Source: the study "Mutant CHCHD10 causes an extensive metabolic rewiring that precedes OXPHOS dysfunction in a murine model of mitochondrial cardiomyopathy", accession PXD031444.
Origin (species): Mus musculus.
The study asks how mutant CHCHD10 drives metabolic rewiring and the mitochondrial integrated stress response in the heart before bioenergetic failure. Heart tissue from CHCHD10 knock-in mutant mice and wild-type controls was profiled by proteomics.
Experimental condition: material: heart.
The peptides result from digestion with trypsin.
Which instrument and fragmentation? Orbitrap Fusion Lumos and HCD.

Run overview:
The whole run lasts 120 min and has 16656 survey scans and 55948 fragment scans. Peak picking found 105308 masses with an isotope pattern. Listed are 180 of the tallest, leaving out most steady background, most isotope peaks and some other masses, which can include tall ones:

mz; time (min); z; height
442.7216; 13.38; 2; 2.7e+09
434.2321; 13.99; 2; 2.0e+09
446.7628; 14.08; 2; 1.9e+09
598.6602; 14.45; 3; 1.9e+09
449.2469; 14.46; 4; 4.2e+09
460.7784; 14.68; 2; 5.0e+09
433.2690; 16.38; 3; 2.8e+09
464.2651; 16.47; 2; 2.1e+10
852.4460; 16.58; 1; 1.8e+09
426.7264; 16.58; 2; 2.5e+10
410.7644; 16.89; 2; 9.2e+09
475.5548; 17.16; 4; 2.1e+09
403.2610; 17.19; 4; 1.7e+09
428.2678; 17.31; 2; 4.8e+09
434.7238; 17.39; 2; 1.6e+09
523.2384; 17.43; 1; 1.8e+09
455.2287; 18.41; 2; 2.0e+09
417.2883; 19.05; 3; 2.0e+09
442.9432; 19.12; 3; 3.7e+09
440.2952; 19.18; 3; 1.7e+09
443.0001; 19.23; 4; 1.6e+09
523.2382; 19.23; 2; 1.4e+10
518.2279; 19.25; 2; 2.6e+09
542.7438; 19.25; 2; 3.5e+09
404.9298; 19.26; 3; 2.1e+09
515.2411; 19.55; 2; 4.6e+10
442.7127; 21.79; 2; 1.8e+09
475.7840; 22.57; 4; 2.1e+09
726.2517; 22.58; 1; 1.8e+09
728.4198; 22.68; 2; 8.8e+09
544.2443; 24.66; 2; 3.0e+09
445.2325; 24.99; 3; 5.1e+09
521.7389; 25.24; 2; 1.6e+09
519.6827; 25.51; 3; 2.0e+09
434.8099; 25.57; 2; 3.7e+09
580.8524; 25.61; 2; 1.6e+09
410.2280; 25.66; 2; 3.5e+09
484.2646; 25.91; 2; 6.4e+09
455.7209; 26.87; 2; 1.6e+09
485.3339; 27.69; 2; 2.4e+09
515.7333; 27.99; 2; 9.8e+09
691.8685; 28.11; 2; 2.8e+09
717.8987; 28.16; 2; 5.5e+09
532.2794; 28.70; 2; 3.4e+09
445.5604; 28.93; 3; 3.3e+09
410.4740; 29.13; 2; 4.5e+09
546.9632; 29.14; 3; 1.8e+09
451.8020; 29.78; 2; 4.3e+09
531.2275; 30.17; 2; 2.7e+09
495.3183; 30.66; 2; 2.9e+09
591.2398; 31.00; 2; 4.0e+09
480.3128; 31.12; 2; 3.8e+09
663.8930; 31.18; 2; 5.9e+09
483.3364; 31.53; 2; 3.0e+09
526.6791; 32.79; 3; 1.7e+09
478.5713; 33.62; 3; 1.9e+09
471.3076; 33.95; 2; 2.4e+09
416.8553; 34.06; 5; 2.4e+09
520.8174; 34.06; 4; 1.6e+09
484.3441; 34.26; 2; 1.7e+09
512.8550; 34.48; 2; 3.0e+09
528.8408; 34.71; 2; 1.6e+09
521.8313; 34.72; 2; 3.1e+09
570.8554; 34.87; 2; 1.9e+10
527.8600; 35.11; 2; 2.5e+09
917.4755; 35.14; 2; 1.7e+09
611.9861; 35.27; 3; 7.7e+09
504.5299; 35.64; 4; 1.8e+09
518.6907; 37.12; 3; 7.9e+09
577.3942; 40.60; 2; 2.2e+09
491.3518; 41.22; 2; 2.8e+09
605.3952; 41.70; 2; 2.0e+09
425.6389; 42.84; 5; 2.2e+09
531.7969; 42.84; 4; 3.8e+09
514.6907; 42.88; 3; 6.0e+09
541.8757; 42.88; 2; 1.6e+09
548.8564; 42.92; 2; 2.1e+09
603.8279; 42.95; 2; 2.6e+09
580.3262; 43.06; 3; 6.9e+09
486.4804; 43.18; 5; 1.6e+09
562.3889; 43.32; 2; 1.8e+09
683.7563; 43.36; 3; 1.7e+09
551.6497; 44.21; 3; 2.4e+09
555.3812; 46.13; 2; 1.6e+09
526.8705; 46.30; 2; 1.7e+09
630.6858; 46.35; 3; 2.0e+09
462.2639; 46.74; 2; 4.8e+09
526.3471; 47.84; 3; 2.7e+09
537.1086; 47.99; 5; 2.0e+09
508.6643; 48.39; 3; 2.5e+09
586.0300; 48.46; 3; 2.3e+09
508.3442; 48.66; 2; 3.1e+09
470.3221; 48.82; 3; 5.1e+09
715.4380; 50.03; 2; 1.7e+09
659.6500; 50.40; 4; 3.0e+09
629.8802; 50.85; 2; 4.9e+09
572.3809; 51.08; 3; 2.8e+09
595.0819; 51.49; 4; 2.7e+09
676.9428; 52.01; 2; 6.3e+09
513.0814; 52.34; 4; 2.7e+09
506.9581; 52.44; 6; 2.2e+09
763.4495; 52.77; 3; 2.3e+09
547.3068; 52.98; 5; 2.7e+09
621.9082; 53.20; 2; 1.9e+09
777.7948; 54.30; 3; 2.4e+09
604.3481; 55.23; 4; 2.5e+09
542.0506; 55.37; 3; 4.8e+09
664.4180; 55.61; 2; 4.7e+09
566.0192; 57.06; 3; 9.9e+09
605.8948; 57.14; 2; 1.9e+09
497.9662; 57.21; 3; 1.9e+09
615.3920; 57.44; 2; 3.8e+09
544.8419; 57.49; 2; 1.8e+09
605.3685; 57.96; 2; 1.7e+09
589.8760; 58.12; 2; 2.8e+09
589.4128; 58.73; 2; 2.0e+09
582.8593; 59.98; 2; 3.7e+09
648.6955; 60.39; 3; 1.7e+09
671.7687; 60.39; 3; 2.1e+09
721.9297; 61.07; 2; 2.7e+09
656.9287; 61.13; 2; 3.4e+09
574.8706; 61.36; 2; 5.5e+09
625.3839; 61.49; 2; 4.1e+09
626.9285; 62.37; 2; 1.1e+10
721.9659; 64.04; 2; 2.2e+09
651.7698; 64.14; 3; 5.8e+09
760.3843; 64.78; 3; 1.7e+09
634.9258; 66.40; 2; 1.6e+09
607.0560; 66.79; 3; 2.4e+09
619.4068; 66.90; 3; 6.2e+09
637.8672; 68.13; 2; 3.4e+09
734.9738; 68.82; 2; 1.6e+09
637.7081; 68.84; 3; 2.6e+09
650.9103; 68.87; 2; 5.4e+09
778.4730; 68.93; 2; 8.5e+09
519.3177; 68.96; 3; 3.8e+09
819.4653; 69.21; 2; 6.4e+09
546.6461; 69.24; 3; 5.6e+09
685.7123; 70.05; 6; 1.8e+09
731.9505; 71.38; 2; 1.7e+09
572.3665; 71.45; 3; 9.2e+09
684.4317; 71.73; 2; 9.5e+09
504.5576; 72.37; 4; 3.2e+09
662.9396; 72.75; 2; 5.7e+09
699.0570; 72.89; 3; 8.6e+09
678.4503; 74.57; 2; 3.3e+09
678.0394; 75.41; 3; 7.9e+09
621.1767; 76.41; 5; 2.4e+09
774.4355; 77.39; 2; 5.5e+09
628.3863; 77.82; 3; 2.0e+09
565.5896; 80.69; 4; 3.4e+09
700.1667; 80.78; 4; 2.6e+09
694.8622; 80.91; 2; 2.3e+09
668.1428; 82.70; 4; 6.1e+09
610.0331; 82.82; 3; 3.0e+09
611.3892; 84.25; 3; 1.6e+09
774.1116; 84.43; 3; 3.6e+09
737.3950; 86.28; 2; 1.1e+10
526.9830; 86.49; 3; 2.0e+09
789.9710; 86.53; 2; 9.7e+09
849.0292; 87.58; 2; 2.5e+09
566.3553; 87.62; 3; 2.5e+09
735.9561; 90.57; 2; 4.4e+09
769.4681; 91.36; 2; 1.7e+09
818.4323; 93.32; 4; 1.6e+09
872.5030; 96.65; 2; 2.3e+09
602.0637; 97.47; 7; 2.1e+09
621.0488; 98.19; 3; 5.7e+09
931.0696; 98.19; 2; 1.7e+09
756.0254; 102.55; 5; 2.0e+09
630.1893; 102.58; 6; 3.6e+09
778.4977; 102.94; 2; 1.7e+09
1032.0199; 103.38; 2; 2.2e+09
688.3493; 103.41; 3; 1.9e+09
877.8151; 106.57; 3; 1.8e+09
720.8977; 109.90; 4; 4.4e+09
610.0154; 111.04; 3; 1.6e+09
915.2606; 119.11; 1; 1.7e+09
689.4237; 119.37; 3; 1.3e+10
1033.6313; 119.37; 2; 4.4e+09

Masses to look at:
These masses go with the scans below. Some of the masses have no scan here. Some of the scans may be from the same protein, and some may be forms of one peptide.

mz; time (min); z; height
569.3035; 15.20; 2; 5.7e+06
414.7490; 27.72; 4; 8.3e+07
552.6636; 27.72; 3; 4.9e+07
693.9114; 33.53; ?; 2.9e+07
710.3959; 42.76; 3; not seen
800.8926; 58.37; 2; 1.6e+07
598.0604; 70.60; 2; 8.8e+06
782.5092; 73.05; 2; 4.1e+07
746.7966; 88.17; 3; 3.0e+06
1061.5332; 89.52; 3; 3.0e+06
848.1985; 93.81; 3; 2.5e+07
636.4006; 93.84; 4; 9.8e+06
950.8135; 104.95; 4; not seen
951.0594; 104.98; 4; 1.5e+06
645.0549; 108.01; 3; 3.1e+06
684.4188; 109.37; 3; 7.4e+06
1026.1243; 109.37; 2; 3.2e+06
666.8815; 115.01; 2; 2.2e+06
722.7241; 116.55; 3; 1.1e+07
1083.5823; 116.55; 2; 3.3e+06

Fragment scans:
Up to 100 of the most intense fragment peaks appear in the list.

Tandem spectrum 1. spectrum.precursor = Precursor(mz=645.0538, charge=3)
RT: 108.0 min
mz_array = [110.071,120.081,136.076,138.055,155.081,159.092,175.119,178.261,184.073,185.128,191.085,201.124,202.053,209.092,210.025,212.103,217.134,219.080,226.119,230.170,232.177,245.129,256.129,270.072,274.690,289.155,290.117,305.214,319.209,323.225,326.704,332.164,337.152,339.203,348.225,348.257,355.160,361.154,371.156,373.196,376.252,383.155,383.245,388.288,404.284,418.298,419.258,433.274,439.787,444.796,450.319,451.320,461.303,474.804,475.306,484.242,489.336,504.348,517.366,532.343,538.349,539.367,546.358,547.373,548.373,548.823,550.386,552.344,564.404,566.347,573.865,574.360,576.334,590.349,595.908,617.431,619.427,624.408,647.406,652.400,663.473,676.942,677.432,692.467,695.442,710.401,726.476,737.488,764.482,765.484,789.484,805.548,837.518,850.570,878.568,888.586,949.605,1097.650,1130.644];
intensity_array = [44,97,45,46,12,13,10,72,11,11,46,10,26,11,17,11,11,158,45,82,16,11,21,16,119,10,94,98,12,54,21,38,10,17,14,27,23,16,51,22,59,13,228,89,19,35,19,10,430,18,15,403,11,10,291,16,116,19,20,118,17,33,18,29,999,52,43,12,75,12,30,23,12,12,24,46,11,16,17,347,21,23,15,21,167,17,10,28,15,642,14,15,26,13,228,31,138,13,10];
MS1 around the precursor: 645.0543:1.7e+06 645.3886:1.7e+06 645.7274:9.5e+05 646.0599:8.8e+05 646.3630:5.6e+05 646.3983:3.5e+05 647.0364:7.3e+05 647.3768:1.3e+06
What each peak is: 451.32 is y1, 548.37 is y2, 274.69 is y2^2, 695.44 is y3, 348.23 is y3^2, 837.52 is y5, 419.26 is y5^2, 376.25 is b1, 489.34 is b2, 652.40 is b3, 765.48 is b4, 878.57 is b5, 949.61 is b6, 677.43 is y3-H2O, 348.26 is a1, 624.41 is a3, 737.49 is a4, 850.57 is a5, 185.13 is internal LA, 191.09 is internal AM[Oxidation]-CO, 217.13 is internal FP-CO, 219.08 is internal AM[Oxidation], 245.13 is internal FP, 290.12 is internal AM[Oxidation]A, 332.16 is internal LAM[Oxidation], 361.15 is internal AM[Oxidation]AA, 120.08 is F immonium, 136.08 is Y immonium, 305.21 is intact tag
Candidates: {"[TMTpro]-AIYLLAM[Oxidation]AAFPK[TMTpro]": "secure"}
Source protein: Cytochrome c oxidase subunit 7A2, mitochondrial (Cox7a2, P48771)

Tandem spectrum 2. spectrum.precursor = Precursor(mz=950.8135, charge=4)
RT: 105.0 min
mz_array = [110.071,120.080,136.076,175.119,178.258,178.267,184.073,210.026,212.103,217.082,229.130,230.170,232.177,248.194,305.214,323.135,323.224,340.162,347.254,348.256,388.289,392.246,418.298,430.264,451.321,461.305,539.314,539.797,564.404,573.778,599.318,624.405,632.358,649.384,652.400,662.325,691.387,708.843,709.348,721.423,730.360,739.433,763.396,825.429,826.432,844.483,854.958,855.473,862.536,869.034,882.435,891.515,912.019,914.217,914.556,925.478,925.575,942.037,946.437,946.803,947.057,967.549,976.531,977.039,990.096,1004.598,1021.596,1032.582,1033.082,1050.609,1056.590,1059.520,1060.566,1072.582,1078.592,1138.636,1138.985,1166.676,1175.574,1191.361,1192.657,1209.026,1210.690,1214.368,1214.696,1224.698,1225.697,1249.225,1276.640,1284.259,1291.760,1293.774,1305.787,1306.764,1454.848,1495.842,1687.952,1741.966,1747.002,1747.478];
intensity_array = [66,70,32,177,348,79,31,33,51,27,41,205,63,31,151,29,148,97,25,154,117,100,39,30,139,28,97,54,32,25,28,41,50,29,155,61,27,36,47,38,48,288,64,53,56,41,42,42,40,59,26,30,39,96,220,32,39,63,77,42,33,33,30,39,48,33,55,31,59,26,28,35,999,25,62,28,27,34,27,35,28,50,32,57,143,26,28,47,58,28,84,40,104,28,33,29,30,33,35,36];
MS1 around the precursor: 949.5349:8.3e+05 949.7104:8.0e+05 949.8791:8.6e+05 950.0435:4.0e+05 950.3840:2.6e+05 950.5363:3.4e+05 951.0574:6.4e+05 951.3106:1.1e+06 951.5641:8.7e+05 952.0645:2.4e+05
What each peak is: 175.12 is y1, 632.36 is y6, 763.40 is y7, 1060.57 is y10, 1276.64 is y12, 1032.58 is y16^2, 392.25 is b1, 539.31 is b2, 652.40 is b3, 739.43 is b4, 1078.59 is b7, 869.03 is b10^2, 925.58 is b11^2, 990.10 is b12^2, 914.22 is b16^3, 721.42 is b4-H2O, 624.41 is a3, 340.16 is internal PNQ, 649.38 is internal K[TMTpro]TD, 120.08 is F immonium, 305.21 is intact tag, 914.56 is b16^3 13C, 1033.08 is y16^2 13C
Candidates: {"[TMTpro]-SFLSPNQILK[TMTpro]LEIK[TMTpro]TDPSIMGGMIVR": "probable"}
Source protein: ATP synthase peripheral stalk subunit OSCP, mitochondrial (Atp5po, Q9DB20)

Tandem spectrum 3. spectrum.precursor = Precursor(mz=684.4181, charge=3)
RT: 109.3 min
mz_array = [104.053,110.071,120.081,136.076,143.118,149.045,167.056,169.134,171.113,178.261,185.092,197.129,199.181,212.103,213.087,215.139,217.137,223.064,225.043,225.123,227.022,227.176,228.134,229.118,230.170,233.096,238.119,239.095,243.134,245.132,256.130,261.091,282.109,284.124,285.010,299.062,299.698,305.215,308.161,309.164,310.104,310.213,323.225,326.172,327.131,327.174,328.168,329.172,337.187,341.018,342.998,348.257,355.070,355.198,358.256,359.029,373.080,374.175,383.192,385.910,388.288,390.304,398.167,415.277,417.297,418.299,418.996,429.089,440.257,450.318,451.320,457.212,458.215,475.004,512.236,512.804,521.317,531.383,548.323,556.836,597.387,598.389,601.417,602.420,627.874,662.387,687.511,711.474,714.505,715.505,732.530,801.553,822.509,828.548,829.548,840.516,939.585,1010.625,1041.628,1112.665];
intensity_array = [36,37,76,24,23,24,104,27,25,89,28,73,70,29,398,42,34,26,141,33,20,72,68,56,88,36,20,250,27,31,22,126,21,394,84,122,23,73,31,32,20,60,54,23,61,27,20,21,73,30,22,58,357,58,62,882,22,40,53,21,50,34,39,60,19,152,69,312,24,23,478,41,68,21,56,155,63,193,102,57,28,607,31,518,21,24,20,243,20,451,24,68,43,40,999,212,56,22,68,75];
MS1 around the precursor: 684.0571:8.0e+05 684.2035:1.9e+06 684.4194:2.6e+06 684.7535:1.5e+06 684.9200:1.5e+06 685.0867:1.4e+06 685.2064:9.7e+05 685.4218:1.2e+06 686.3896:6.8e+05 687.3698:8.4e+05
What each peak is: 451.32 is y1, 598.39 is y2, 299.70 is y2^2, 711.47 is y3, 840.52 is y4, 939.59 is y5, 1010.63 is y6, 418.30 is b1, 531.38 is b2, 602.42 is b3, 715.51 is b4, 829.55 is b5, 1041.63 is b7, 1112.67 is b8, 822.51 is y4-H2O, 390.30 is a1, 687.51 is a4, 801.55 is a5, 143.12 is internal AV-CO, 171.11 is internal AV, 185.09 is internal PD-CO, 212.10 is internal NP, 213.09 is internal PD, 215.14 is internal EL-CO, 225.12 is internal EL-H2O, 228.13 is internal LN, 229.12 is internal VE, 243.13 is internal EL, 284.12 is internal PDA, 327.13 is internal NPD, 383.19 is internal PDAV, 398.17 is internal NPDA, 512.24 is internal PDAVE, 120.08 is F immonium, 305.22 is intact tag
Candidates: {"[TMTpro]-LLALNPDAVELFK[TMTpro]": "secure"}
Source protein: Ubiquitin-associated domain-containing protein 1 (Ubac1, Q8VDI7)

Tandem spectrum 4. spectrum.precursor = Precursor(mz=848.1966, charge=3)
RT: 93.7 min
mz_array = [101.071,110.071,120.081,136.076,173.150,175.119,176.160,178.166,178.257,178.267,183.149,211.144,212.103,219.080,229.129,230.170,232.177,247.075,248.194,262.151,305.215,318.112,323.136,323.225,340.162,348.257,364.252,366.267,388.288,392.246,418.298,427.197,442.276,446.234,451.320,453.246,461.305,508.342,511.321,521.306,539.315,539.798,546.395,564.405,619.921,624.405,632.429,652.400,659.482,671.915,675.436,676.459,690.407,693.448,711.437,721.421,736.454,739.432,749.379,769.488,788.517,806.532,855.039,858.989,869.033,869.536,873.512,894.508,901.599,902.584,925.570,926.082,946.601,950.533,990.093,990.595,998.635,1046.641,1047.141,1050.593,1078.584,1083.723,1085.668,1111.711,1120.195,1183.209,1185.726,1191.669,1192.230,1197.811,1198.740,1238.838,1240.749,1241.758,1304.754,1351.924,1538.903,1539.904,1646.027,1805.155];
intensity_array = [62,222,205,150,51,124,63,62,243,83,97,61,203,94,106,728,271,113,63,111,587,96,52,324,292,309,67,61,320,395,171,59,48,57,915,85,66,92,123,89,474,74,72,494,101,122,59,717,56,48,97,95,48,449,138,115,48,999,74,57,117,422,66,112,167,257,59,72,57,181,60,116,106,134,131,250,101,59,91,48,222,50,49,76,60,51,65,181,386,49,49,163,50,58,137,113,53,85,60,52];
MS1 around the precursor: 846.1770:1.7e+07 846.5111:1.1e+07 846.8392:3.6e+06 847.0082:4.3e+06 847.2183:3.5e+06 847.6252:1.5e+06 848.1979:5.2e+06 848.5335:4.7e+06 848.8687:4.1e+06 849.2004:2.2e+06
Compared with scan 2, this peptide measures about 1257.66 Da lighter. The peaks in common include scan 2's b1, b2, b3, b4, b7, b10^2, b11^2 and b12^2.
What each peak is: 451.32 is y1, 564.41 is y2, 693.45 is y3, 806.53 is y4, 1238.84 is y5, 619.92 is y5^2, 1351.92 is y6, 676.46 is y6^2, 902.58 is y10^2, 392.25 is b1, 539.32 is b2, 652.40 is b3, 739.43 is b4, 950.53 is b6, 1078.58 is b7, 1191.67 is b8, 1304.75 is b9, 869.03 is b10^2, 925.57 is b11^2, 990.09 is b12^2, 1046.64 is b13^2, 546.40 is y2-H2O, 675.44 is y3-H2O, 788.52 is y4-H2O, 521.31 is b2-H2O, 721.42 is b4-H2O, 364.25 is a1, 511.32 is a2, 624.41 is a3, 711.44 is a4, 1050.59 is a7, 212.10 is internal PN, 340.16 is internal PNQ, 427.20 is internal SPNQ, 453.25 is internal PNQI, 659.48 is internal ILK[TMTpro], 998.64 is internal PNQILK[TMTpro], 101.07 is Q immonium, 120.08 is F immonium, 305.22 is intact tag, 869.54 is b10^2 13C, 990.60 is b12^2 13C, 1047.14 is b13^2 13C
Candidates: {"[TMTpro]-SFLSPNQILK[TMTpro]LEIK[TMTpro]": "secure"}
Source protein: ATP synthase peripheral stalk subunit OSCP, mitochondrial (Atp5po, Q9DB20)

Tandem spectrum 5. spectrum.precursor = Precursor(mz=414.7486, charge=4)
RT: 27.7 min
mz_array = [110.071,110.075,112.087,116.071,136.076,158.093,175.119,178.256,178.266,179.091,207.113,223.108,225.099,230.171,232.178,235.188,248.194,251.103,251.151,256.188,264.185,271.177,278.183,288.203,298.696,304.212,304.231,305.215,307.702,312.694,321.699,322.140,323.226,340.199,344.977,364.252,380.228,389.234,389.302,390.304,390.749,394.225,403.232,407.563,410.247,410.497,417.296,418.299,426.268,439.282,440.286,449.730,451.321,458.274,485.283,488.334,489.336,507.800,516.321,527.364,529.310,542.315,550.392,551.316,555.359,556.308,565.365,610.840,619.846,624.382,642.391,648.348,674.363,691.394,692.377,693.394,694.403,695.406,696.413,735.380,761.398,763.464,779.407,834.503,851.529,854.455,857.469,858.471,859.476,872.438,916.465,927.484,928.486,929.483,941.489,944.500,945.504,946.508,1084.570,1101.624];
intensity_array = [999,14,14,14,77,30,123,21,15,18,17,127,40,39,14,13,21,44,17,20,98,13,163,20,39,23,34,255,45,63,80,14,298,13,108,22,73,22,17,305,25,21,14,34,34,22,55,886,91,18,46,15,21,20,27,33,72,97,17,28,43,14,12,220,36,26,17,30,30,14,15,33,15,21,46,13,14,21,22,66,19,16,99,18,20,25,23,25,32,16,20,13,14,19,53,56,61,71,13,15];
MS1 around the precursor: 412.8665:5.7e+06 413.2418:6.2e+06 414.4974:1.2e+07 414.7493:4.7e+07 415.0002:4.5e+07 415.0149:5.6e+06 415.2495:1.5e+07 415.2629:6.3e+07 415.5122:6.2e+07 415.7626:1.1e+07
What each peak is: 451.32 is y1, 851.53 is y4, 426.27 is y4^2, 507.80 is y5^2, 1101.62 is y6, 551.32 is y6^2, 619.85 is y7^2, 418.30 is b1, 555.36 is b2, 278.18 is b2^2, 642.39 is b3, 321.70 is b3^2, 403.23 is b4^2, 834.50 is y4-NH3, 542.32 is y6-H2O^2, 610.84 is y7-H2O^2, 624.38 is b3-H2O, 312.69 is b3-H2O^2, 394.23 is b4-H2O^2, 390.30 is a1, 527.36 is a2, 410.25 is p-H2O^4, 410.50 is p-NH3^4, 223.11 is internal SY-CO, 225.10 is internal HS, 251.10 is internal SY, 110.07 is H immonium, 136.08 is Y immonium, 305.22 is intact tag
Candidates: {"[TMTpro]-LHSYWTLK[TMTpro]": "probable"}
Source protein: Peregrin (Brpf1, B2RRD7)

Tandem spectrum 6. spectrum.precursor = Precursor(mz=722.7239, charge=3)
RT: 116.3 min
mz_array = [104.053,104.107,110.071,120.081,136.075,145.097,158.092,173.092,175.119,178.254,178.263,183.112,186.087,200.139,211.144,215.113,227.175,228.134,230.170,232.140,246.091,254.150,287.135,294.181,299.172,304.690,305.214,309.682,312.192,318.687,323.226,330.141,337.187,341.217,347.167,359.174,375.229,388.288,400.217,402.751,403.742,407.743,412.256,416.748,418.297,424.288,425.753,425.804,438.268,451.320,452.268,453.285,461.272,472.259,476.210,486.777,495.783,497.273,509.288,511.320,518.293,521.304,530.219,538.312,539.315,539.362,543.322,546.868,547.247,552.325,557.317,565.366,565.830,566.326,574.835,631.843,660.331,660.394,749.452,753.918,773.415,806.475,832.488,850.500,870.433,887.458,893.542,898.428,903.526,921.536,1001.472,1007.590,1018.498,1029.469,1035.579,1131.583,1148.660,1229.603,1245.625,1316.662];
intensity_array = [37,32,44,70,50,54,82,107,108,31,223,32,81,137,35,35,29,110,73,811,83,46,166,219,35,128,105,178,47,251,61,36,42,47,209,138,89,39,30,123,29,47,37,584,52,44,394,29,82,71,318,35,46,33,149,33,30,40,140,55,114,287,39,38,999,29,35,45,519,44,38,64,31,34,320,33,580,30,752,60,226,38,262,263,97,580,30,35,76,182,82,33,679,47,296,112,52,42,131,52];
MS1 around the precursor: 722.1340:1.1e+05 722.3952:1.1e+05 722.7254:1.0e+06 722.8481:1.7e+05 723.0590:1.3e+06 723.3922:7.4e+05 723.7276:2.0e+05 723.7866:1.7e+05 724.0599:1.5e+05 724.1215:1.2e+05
What each peak is: 175.12 is y1, 232.14 is y2, 347.17 is y3, 476.21 is y4, 547.25 is y5, 660.33 is y6, 773.42 is y7, 887.46 is y8, 1018.50 is y9, 1131.58 is y10, 1245.63 is y11, 1316.66 is y12, 539.32 is b2, 749.45 is b4, 850.50 is b5, 921.54 is b6, 1035.58 is b7, 1148.66 is b8, 158.09 is y1-NH3, 215.11 is y2-NH3, 330.14 is y3-NH3, 530.22 is y5-NH3, 870.43 is y8-NH3, 1001.47 is y9-NH3, 521.30 is b2-H2O, 832.49 is b5-H2O, 903.53 is b6-H2O, 424.29 is a1, 511.32 is a2, 893.54 is a6, 1007.59 is a7, 145.10 is internal TA-CO, 173.09 is internal TA, 186.09 is internal AN, 200.14 is internal NL-CO, 211.14 is internal PL, 227.18 is internal LL, 228.13 is internal NL, 246.09 is internal MN, 287.14 is internal TAN, 294.18 is internal PLT-H2O, 299.17 is internal ANL, 312.19 is internal PLT, 341.22 is internal NLL, 359.17 is internal NLM, 400.22 is internal LTAN, 412.26 is internal NLLA, 472.26 is internal LMNL, 497.27 is internal PLTAN, 104.05 is M immonium, 120.08 is F immonium, 305.21 is intact tag
Candidates: {"[TMTpro]-FSPLTANLMNLLAEN[Deamidated]GR": "secure"}
Source protein: ATP synthase peripheral stalk subunit OSCP, mitochondrial (Atp5po, Q9DB20)

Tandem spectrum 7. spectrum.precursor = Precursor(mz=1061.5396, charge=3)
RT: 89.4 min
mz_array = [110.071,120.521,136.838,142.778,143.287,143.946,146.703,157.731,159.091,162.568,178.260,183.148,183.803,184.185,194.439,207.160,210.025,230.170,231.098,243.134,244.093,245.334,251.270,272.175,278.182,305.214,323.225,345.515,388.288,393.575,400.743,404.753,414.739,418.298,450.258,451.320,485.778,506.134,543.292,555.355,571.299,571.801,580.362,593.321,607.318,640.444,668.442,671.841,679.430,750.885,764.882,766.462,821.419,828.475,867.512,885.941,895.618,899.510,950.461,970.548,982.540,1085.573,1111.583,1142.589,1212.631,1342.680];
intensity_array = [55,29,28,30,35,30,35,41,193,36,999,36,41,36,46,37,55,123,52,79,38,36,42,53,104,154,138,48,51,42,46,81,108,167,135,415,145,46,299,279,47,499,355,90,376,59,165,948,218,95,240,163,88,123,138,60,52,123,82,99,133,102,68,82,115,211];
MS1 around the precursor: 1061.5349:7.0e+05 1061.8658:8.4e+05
What each peak is: 451.32 is y1, 580.36 is y2, 679.43 is y3, 766.46 is y4, 867.51 is y5, 982.54 is y6, 1111.58 is y7, 1212.63 is y8, 418.30 is b1, 555.36 is b2, 278.18 is b2^2, 668.44 is b3, 828.48 is b4, 414.74 is b4^2, 899.51 is b5, 450.26 is b5^2, 970.55 is b6, 485.78 is b6^2, 1085.57 is b7, 543.29 is b7^2, 1142.59 is b8, 571.80 is b8^2, 607.32 is b9^2, 1342.68 is b10, 671.84 is b10^2, 764.88 is b11^2, 821.42 is b12^2, 885.94 is b13^2, 950.46 is b14^2, 640.44 is a3, 231.10 is internal TE, 243.13 is internal LE, 244.09 is internal ADG, 110.07 is H immonium, 159.09 is W immonium, 305.21 is intact tag
Candidates: {"[TMTpro]-LHIC[Carbamidomethyl]AADGAEWLEEATEDTSVEK[TMTpro]": "probable"}
Source protein: Ubiquitin-associated domain-containing protein 1 (Ubac1, Q8VDI7)

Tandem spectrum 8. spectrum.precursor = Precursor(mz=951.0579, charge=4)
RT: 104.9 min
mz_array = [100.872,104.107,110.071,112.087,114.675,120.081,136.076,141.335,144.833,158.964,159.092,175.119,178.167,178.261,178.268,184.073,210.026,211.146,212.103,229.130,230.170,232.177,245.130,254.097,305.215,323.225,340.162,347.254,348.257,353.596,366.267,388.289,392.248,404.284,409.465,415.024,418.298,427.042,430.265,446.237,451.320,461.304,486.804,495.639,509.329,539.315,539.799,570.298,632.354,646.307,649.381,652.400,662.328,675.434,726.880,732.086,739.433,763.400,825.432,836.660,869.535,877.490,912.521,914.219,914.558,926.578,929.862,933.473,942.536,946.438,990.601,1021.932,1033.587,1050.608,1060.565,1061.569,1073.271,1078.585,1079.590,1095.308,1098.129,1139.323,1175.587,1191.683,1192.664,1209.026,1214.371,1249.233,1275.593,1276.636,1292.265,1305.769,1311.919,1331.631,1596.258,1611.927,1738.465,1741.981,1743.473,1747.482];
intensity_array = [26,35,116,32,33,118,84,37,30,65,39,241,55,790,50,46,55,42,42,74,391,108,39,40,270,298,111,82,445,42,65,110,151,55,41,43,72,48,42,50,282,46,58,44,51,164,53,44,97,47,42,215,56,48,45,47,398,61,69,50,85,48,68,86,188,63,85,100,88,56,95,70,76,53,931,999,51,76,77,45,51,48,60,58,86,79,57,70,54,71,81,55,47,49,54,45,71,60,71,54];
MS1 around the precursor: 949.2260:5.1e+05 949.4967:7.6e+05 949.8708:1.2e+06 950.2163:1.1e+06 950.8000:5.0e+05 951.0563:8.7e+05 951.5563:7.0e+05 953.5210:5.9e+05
What each peak is: 175.12 is y1, 632.35 is y6, 763.40 is y7, 1060.57 is y10, 1175.59 is y11, 1276.64 is y12, 392.25 is b1, 539.32 is b2, 652.40 is b3, 739.43 is b4, 1078.59 is b7, 1191.68 is b8, 914.22 is b16^3, 1061.57 is b7-NH3, 340.16 is internal PNQ, 649.38 is internal K[TMTpro]TD, 675.43 is internal K[TMTpro]LE, 112.09 is R-NH3 immonium, 120.08 is F immonium, 305.22 is intact tag, 914.56 is b16^3 13C, 1079.59 is b7 13C
Candidates: {"[TMTpro]-SFLSPNQILK[TMTpro]LEIK[TMTpro]TDPSIMGGMIVR as its M+1 isotope": "probable"}
Source protein: ATP synthase peripheral stalk subunit OSCP, mitochondrial (Atp5po, Q9DB20)

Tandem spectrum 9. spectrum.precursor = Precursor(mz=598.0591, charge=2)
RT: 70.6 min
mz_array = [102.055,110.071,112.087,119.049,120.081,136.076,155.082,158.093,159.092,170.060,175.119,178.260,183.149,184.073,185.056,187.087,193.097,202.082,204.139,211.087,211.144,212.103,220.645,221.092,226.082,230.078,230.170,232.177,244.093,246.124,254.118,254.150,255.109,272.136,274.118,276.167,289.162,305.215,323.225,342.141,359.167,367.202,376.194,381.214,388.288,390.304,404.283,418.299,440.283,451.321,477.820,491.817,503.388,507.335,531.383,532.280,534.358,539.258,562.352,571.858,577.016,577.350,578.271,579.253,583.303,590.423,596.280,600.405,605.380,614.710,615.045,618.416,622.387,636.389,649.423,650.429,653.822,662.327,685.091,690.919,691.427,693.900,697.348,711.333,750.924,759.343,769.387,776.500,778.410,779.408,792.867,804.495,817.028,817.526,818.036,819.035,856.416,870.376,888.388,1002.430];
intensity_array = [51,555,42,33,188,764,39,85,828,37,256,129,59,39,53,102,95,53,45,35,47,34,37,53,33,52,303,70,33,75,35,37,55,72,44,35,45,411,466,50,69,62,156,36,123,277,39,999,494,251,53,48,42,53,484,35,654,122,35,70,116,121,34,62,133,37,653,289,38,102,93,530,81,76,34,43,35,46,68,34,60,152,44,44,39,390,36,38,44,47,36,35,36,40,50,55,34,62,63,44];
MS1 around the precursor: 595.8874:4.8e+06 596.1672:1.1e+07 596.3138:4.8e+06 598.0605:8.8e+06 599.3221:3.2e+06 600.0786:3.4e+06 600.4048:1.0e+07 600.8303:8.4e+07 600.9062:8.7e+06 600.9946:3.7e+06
What each peak is: no assignments
Candidates: unidentified

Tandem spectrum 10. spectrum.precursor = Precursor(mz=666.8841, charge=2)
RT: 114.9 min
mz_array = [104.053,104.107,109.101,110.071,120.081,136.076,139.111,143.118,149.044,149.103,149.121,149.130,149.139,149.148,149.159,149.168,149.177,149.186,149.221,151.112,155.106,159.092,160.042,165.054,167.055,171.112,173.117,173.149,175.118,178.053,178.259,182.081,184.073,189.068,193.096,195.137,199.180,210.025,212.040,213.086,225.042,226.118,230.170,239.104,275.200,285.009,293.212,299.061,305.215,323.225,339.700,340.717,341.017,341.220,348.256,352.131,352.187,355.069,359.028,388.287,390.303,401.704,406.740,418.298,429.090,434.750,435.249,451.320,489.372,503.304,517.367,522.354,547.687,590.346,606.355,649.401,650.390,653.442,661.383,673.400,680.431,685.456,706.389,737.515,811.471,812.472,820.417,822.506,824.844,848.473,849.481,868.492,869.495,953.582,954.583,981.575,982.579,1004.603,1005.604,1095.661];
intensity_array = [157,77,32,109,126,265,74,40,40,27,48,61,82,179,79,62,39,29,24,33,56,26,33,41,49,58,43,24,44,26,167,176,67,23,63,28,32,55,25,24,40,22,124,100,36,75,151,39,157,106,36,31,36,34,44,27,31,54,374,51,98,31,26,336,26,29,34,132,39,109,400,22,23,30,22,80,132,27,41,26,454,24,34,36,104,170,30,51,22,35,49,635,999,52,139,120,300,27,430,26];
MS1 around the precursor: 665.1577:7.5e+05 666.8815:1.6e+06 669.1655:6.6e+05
What each peak is: 182.08 is y1, 239.10 is y2, 352.19 is y3, 418.30 is b1, 517.37 is b2, 680.43 is b3, 811.47 is b4, 868.49 is b5, 981.58 is b6, 390.30 is a1, 489.37 is a2, 953.58 is a6, 341.22 is internal GLLG, 352.13 is internal YMG, 104.05 is M immonium, 136.08 is Y immonium, 305.22 is intact tag
Candidates: {"[TMTpro]-LVYMGLLGY": "secure"}
Source protein: NADH dehydrogenase [ubiquinone] 1 subunit C2 (Ndufc2, Q9CQ54)

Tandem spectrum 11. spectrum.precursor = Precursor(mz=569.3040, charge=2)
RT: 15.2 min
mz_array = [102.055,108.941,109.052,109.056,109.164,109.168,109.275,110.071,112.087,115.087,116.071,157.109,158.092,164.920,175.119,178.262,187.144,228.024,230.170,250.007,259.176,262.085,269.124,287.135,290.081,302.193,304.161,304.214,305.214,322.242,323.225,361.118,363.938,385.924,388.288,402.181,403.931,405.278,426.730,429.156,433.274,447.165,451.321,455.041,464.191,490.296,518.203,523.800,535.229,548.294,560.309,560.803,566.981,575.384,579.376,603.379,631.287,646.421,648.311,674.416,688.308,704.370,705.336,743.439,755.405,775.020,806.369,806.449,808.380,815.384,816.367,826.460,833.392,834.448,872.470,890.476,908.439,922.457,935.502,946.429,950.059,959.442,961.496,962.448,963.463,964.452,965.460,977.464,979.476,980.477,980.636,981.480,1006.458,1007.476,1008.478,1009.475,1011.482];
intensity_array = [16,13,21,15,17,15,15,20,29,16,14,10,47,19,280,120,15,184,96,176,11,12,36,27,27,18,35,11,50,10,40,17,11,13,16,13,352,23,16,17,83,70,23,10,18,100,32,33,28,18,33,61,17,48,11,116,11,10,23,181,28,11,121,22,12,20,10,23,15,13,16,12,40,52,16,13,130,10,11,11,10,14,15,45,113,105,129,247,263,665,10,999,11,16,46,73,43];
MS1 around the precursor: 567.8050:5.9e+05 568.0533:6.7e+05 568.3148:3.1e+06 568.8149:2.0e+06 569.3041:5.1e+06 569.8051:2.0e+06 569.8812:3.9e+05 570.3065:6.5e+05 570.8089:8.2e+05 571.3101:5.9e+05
What each peak is: 175.12 is y1, 304.16 is y2, 464.19 is y3, 535.23 is y4, 648.31 is y5, 705.34 is y6, 433.27 is b1, 490.30 is b2, 603.38 is b3, 674.42 is b4, 834.45 is b5, 157.11 is y1-H2O, 158.09 is y1-NH3, 287.14 is y2-NH3, 447.17 is y3-NH3, 518.20 is y4-NH3, 631.29 is y5-NH3, 688.31 is y6-NH3, 405.28 is a1, 575.38 is a3, 646.42 is a4, 806.45 is a5, 361.12 is internal AC[Carbamidomethyl]E, 402.18 is internal GLAC[Carbamidomethyl], 102.06 is E immonium, 112.09 is R-NH3 immonium, 305.21 is intact tag
Candidates: {"[TMTpro]-QGLAC[Carbamidomethyl]ER": "secure"}
Source protein: Complement component C8 alpha chain (C8a, Q8K182)

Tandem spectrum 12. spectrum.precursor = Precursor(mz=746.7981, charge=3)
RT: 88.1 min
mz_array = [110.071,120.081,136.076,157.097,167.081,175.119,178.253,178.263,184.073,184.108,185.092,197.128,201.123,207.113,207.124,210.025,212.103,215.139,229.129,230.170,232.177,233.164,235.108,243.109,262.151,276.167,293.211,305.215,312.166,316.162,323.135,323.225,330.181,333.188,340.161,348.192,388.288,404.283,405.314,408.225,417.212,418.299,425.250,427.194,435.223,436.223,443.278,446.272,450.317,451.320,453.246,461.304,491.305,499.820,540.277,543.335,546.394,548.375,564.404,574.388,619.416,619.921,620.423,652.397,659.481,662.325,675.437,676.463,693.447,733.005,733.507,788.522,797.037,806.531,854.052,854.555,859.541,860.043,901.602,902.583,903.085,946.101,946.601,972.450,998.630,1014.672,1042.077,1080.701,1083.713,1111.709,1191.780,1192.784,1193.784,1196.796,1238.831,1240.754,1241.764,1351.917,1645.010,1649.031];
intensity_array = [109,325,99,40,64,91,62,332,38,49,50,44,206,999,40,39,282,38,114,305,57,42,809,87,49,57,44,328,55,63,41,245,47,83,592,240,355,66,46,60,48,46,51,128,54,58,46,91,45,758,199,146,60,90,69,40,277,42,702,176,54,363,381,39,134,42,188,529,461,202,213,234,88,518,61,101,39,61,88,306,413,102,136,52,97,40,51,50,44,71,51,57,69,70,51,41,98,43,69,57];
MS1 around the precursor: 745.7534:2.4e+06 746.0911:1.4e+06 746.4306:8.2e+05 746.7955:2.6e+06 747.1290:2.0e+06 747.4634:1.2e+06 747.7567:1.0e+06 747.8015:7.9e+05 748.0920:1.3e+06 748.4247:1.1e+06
Relative to scan 4, the neutral mass is about 304.20 Da lighter. The peaks in common include that scan's y2, y3, y4, y5, y5^2, y6, y6^2 and y10^2.
What each peak is: 451.32 is y1, 564.40 is y2, 693.45 is y3, 806.53 is y4, 1238.83 is y5, 619.92 is y5^2, 1351.92 is y6, 676.46 is y6^2, 733.01 is y7^2, 797.04 is y8^2, 854.05 is y9^2, 902.58 is y10^2, 946.10 is y11^2, 235.11 is b2, 348.19 is b3, 435.22 is b4, 546.39 is y2-H2O, 675.44 is y3-H2O, 788.52 is y4-H2O, 330.18 is b3-H2O, 417.21 is b4-H2O, 207.11 is a2, 157.10 is internal SP-CO, 167.08 is internal SP-H2O, 184.11 is internal PN-CO, 185.09 is internal SP, 201.12 is internal LS, 212.10 is internal PN, 243.11 is internal NQ, 340.16 is internal PNQ, 427.19 is internal SPNQ, 453.25 is internal PNQI, 659.48 is internal ILK[TMTpro], 998.63 is internal PNQILK[TMTpro], 120.08 is F immonium, 305.22 is intact tag, 620.42 is y5^2 13C, 733.51 is y7^2 13C, 854.56 is y9^2 13C, 903.09 is y10^2 13C, 946.60 is y11^2 13C
Candidates: {"SFLSPNQILK[TMTpro]LEIK[TMTpro]": "secure"}
Source protein: ATP synthase peripheral stalk subunit OSCP, mitochondrial (Atp5po, Q9DB20)

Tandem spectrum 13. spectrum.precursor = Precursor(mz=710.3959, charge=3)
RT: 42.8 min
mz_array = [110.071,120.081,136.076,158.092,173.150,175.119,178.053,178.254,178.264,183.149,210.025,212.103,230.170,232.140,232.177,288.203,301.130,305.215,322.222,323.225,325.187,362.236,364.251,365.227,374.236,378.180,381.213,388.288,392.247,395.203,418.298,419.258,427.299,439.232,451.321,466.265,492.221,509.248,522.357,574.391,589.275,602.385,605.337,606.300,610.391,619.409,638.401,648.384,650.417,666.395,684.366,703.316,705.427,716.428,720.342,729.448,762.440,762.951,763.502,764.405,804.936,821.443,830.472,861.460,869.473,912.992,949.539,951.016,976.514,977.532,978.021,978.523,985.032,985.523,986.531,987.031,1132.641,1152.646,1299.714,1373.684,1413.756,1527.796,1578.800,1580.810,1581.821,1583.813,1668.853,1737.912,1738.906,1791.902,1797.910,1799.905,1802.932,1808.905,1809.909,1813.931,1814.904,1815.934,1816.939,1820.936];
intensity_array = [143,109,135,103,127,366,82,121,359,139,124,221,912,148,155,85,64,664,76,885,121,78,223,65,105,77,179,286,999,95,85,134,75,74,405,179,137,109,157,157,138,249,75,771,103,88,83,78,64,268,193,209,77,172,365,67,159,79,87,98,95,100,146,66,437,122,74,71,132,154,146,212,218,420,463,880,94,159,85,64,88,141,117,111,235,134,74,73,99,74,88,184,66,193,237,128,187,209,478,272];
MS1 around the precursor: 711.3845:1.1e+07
What each peak is: 175.12 is y1, 232.14 is y2, 395.20 is y3, 509.25 is y4, 606.30 is y5, 720.34 is y6, 1152.65 is y7, 1299.71 is y8, 1413.76 is y9, 1527.80 is y10, 764.41 is y10^2, 869.47 is y12^2, 392.25 is b1, 602.39 is b3, 716.43 is b4, 830.47 is b5, 977.53 is b6, 705.43 is b7^2, 762.44 is b8^2, 158.09 is y1-NH3, 378.18 is y3-NH3, 492.22 is y4-NH3, 589.28 is y5-NH3, 703.32 is y6-NH3, 364.25 is a1, 574.39 is a3, 949.54 is a6, 325.19 is internal PIN, 439.23 is internal PINN, 120.08 is F immonium, 136.08 is Y immonium, 305.22 is intact tag
Candidates: {"[TMTpro]-SPINNFK[TMTpro]NPNYGR": "secure"}
Source protein: Isoform 2 of Integrin beta-1 (Itgb1, P09055-2)

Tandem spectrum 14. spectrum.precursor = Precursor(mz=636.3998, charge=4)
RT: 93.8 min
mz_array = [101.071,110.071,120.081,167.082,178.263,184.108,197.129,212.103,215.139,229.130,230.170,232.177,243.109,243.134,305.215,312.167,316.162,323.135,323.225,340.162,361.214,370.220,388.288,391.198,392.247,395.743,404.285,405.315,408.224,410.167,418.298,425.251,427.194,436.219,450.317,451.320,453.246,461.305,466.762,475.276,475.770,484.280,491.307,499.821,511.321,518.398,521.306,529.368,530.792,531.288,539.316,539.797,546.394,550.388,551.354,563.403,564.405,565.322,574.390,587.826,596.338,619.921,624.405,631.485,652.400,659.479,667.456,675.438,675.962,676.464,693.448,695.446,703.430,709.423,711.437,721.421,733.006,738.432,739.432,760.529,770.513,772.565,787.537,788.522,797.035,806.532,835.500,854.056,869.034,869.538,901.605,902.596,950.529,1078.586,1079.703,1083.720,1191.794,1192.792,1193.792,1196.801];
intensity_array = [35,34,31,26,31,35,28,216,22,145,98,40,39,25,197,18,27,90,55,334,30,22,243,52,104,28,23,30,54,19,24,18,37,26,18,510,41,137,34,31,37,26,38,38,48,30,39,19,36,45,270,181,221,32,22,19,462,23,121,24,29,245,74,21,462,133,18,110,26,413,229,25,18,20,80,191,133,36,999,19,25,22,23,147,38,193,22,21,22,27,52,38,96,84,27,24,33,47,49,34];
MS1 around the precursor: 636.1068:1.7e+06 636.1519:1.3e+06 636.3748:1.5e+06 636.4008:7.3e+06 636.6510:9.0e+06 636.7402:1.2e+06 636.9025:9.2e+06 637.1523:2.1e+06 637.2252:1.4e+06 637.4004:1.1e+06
Same neutral mass as scan 4, at another charge and at about the same time. The peaks in common include that scan's b7, b10^2, y1, y2, y3, y4, y5^2 and y6^2.
What each peak is: 451.32 is y1, 564.41 is y2, 693.45 is y3, 806.53 is y4, 619.92 is y5^2, 676.46 is y6^2, 733.01 is y7^2, 797.04 is y8^2, 854.06 is y9^2, 392.25 is b1, 539.32 is b2, 652.40 is b3, 739.43 is b4, 950.53 is b6, 1078.59 is b7, 869.03 is b10^2, 546.39 is y2-H2O, 675.44 is y3-H2O, 788.52 is y4-H2O, 667.46 is y6-H2O^2, 521.31 is b2-H2O, 721.42 is b4-H2O, 511.32 is a2, 624.41 is a3, 711.44 is a4, 184.11 is internal PN-CO, 212.10 is internal PN, 215.14 is internal LE-CO, 243.11 is internal NQ, 243.13 is internal LE, 340.16 is internal PNQ, 427.19 is internal SPNQ, 453.25 is internal PNQI, 659.48 is internal ILK[TMTpro], 772.57 is internal ILK[TMTpro]L, 787.54 is internal QILK[TMTpro], 101.07 is Q immonium, 120.08 is F immonium, 305.22 is intact tag, 869.54 is b10^2 13C
Candidates: {"[TMTpro]-SFLSPNQILK[TMTpro]LEIK[TMTpro]": "secure"}
Source protein: ATP synthase peripheral stalk subunit OSCP, mitochondrial (Atp5po, Q9DB20)

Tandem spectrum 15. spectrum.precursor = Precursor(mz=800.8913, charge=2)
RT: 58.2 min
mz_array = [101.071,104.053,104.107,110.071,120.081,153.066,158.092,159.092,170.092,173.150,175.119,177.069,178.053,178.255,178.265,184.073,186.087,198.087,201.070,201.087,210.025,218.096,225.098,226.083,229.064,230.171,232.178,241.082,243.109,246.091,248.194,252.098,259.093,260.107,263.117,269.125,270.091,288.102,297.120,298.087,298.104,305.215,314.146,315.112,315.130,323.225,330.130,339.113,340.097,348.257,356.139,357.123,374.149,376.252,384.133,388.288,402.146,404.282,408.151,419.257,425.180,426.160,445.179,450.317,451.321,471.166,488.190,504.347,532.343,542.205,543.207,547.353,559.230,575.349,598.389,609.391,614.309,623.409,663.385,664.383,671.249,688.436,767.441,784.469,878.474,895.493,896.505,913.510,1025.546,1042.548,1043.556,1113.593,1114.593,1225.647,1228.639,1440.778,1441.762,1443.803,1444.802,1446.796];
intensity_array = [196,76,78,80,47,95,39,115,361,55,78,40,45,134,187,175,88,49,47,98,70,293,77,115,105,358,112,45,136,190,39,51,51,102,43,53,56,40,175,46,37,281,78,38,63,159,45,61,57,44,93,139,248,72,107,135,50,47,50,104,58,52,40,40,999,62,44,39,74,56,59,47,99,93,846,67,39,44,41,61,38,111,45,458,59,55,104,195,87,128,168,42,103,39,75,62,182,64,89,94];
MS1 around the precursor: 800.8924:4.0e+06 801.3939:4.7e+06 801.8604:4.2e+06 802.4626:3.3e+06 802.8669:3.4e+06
What each peak is: 451.32 is y1, 598.39 is y2, 784.47 is y3, 913.51 is y4, 1042.55 is y5, 1113.59 is y6, 246.09 is b2, 374.15 is b3, 488.19 is b4, 559.23 is b5, 767.44 is y3-NH3, 895.49 is y4-H2O, 229.06 is b2-NH3, 356.14 is b3-H2O, 357.12 is b3-NH3, 471.17 is b4-NH3, 542.21 is b5-NH3, 671.25 is b6-NH3, 218.10 is a2, 158.09 is internal NA-CO, 186.09 is internal NA, 201.09 is internal AE, 241.08 is internal EE-H2O, 243.11 is internal QN, 259.09 is internal EE, 260.11 is internal MQ, 297.12 is internal NAE-H2O, 314.15 is internal QNA, 315.13 is internal NAE, 330.13 is internal AEE, 101.07 is Q immonium, 104.05 is M immonium, 120.08 is F immonium, 159.09 is W immonium, 305.22 is intact tag
Candidates: {"NMQNAEEWFK[TMTpro]": "secure"}
Source protein: Neurofilament light polypeptide (Nefl, P08551)

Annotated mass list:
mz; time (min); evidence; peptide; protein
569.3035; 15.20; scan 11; [TMTpro]-QGLAC[Carbamidomethyl]ER; C8a
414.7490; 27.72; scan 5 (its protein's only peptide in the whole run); [TMTpro]-LHSYWTLK[TMTpro]; Brpf1 (rests on one peptide)
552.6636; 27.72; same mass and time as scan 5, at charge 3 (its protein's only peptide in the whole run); [TMTpro]-LHSYWTLK[TMTpro]; Brpf1 (rests on one peptide)
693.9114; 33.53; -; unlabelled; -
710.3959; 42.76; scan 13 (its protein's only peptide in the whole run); [TMTpro]-SPINNFK[TMTpro]NPNYGR; Itgb1 (rests on one peptide)
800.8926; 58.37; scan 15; NMQNAEEWFK[TMTpro]; Nefl
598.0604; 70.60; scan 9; unlabelled; -
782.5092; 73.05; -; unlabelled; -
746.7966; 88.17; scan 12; SFLSPNQILK[TMTpro]LEIK[TMTpro]; Atp5po
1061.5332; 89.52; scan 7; [TMTpro]-LHIC[Carbamidomethyl]AADGAEWLEEATEDTSVEK[TMTpro]; Ubac1
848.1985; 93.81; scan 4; [TMTpro]-SFLSPNQILK[TMTpro]LEIK[TMTpro]; Atp5po
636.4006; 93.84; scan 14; [TMTpro]-SFLSPNQILK[TMTpro]LEIK[TMTpro]; Atp5po
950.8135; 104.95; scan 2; [TMTpro]-SFLSPNQILK[TMTpro]LEIK[TMTpro]TDPSIMGGMIVR; Atp5po
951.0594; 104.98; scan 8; [TMTpro]-SFLSPNQILK[TMTpro]LEIK[TMTpro]TDPSIMGGMIVR as its M+1 isotope; Atp5po
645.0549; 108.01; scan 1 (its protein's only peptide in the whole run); [TMTpro]-AIYLLAM[Oxidation]AAFPK[TMTpro]; Cox7a2 (rests on one peptide)
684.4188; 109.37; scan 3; [TMTpro]-LLALNPDAVELFK[TMTpro]; Ubac1
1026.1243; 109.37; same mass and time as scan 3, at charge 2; [TMTpro]-LLALNPDAVELFK[TMTpro]; Ubac1
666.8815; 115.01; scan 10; [TMTpro]-LVYMGLLGY; Ndufc2
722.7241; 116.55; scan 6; [TMTpro]-FSPLTANLMNLLAEN[Deamidated]GR; Atp5po
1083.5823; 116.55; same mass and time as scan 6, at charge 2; [TMTpro]-FSPLTANLMNLLAEN[Deamidated]GR; Atp5po

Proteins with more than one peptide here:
- Scans 2, 4, 6, 8, 12 and 14: 3 peptides of ATP synthase peripheral stalk subunit OSCP, mitochondrial (Atp5po, Q9DB20). These scans cover residues 101-117 and 163-188 of its 213 residues.
- Scans 3 and 7: 2 peptides of Ubiquitin-associated domain-containing protein 1 (Ubac1, Q8VDI7). These scans cover residues 16-38 and 166-178 of its 409 residues.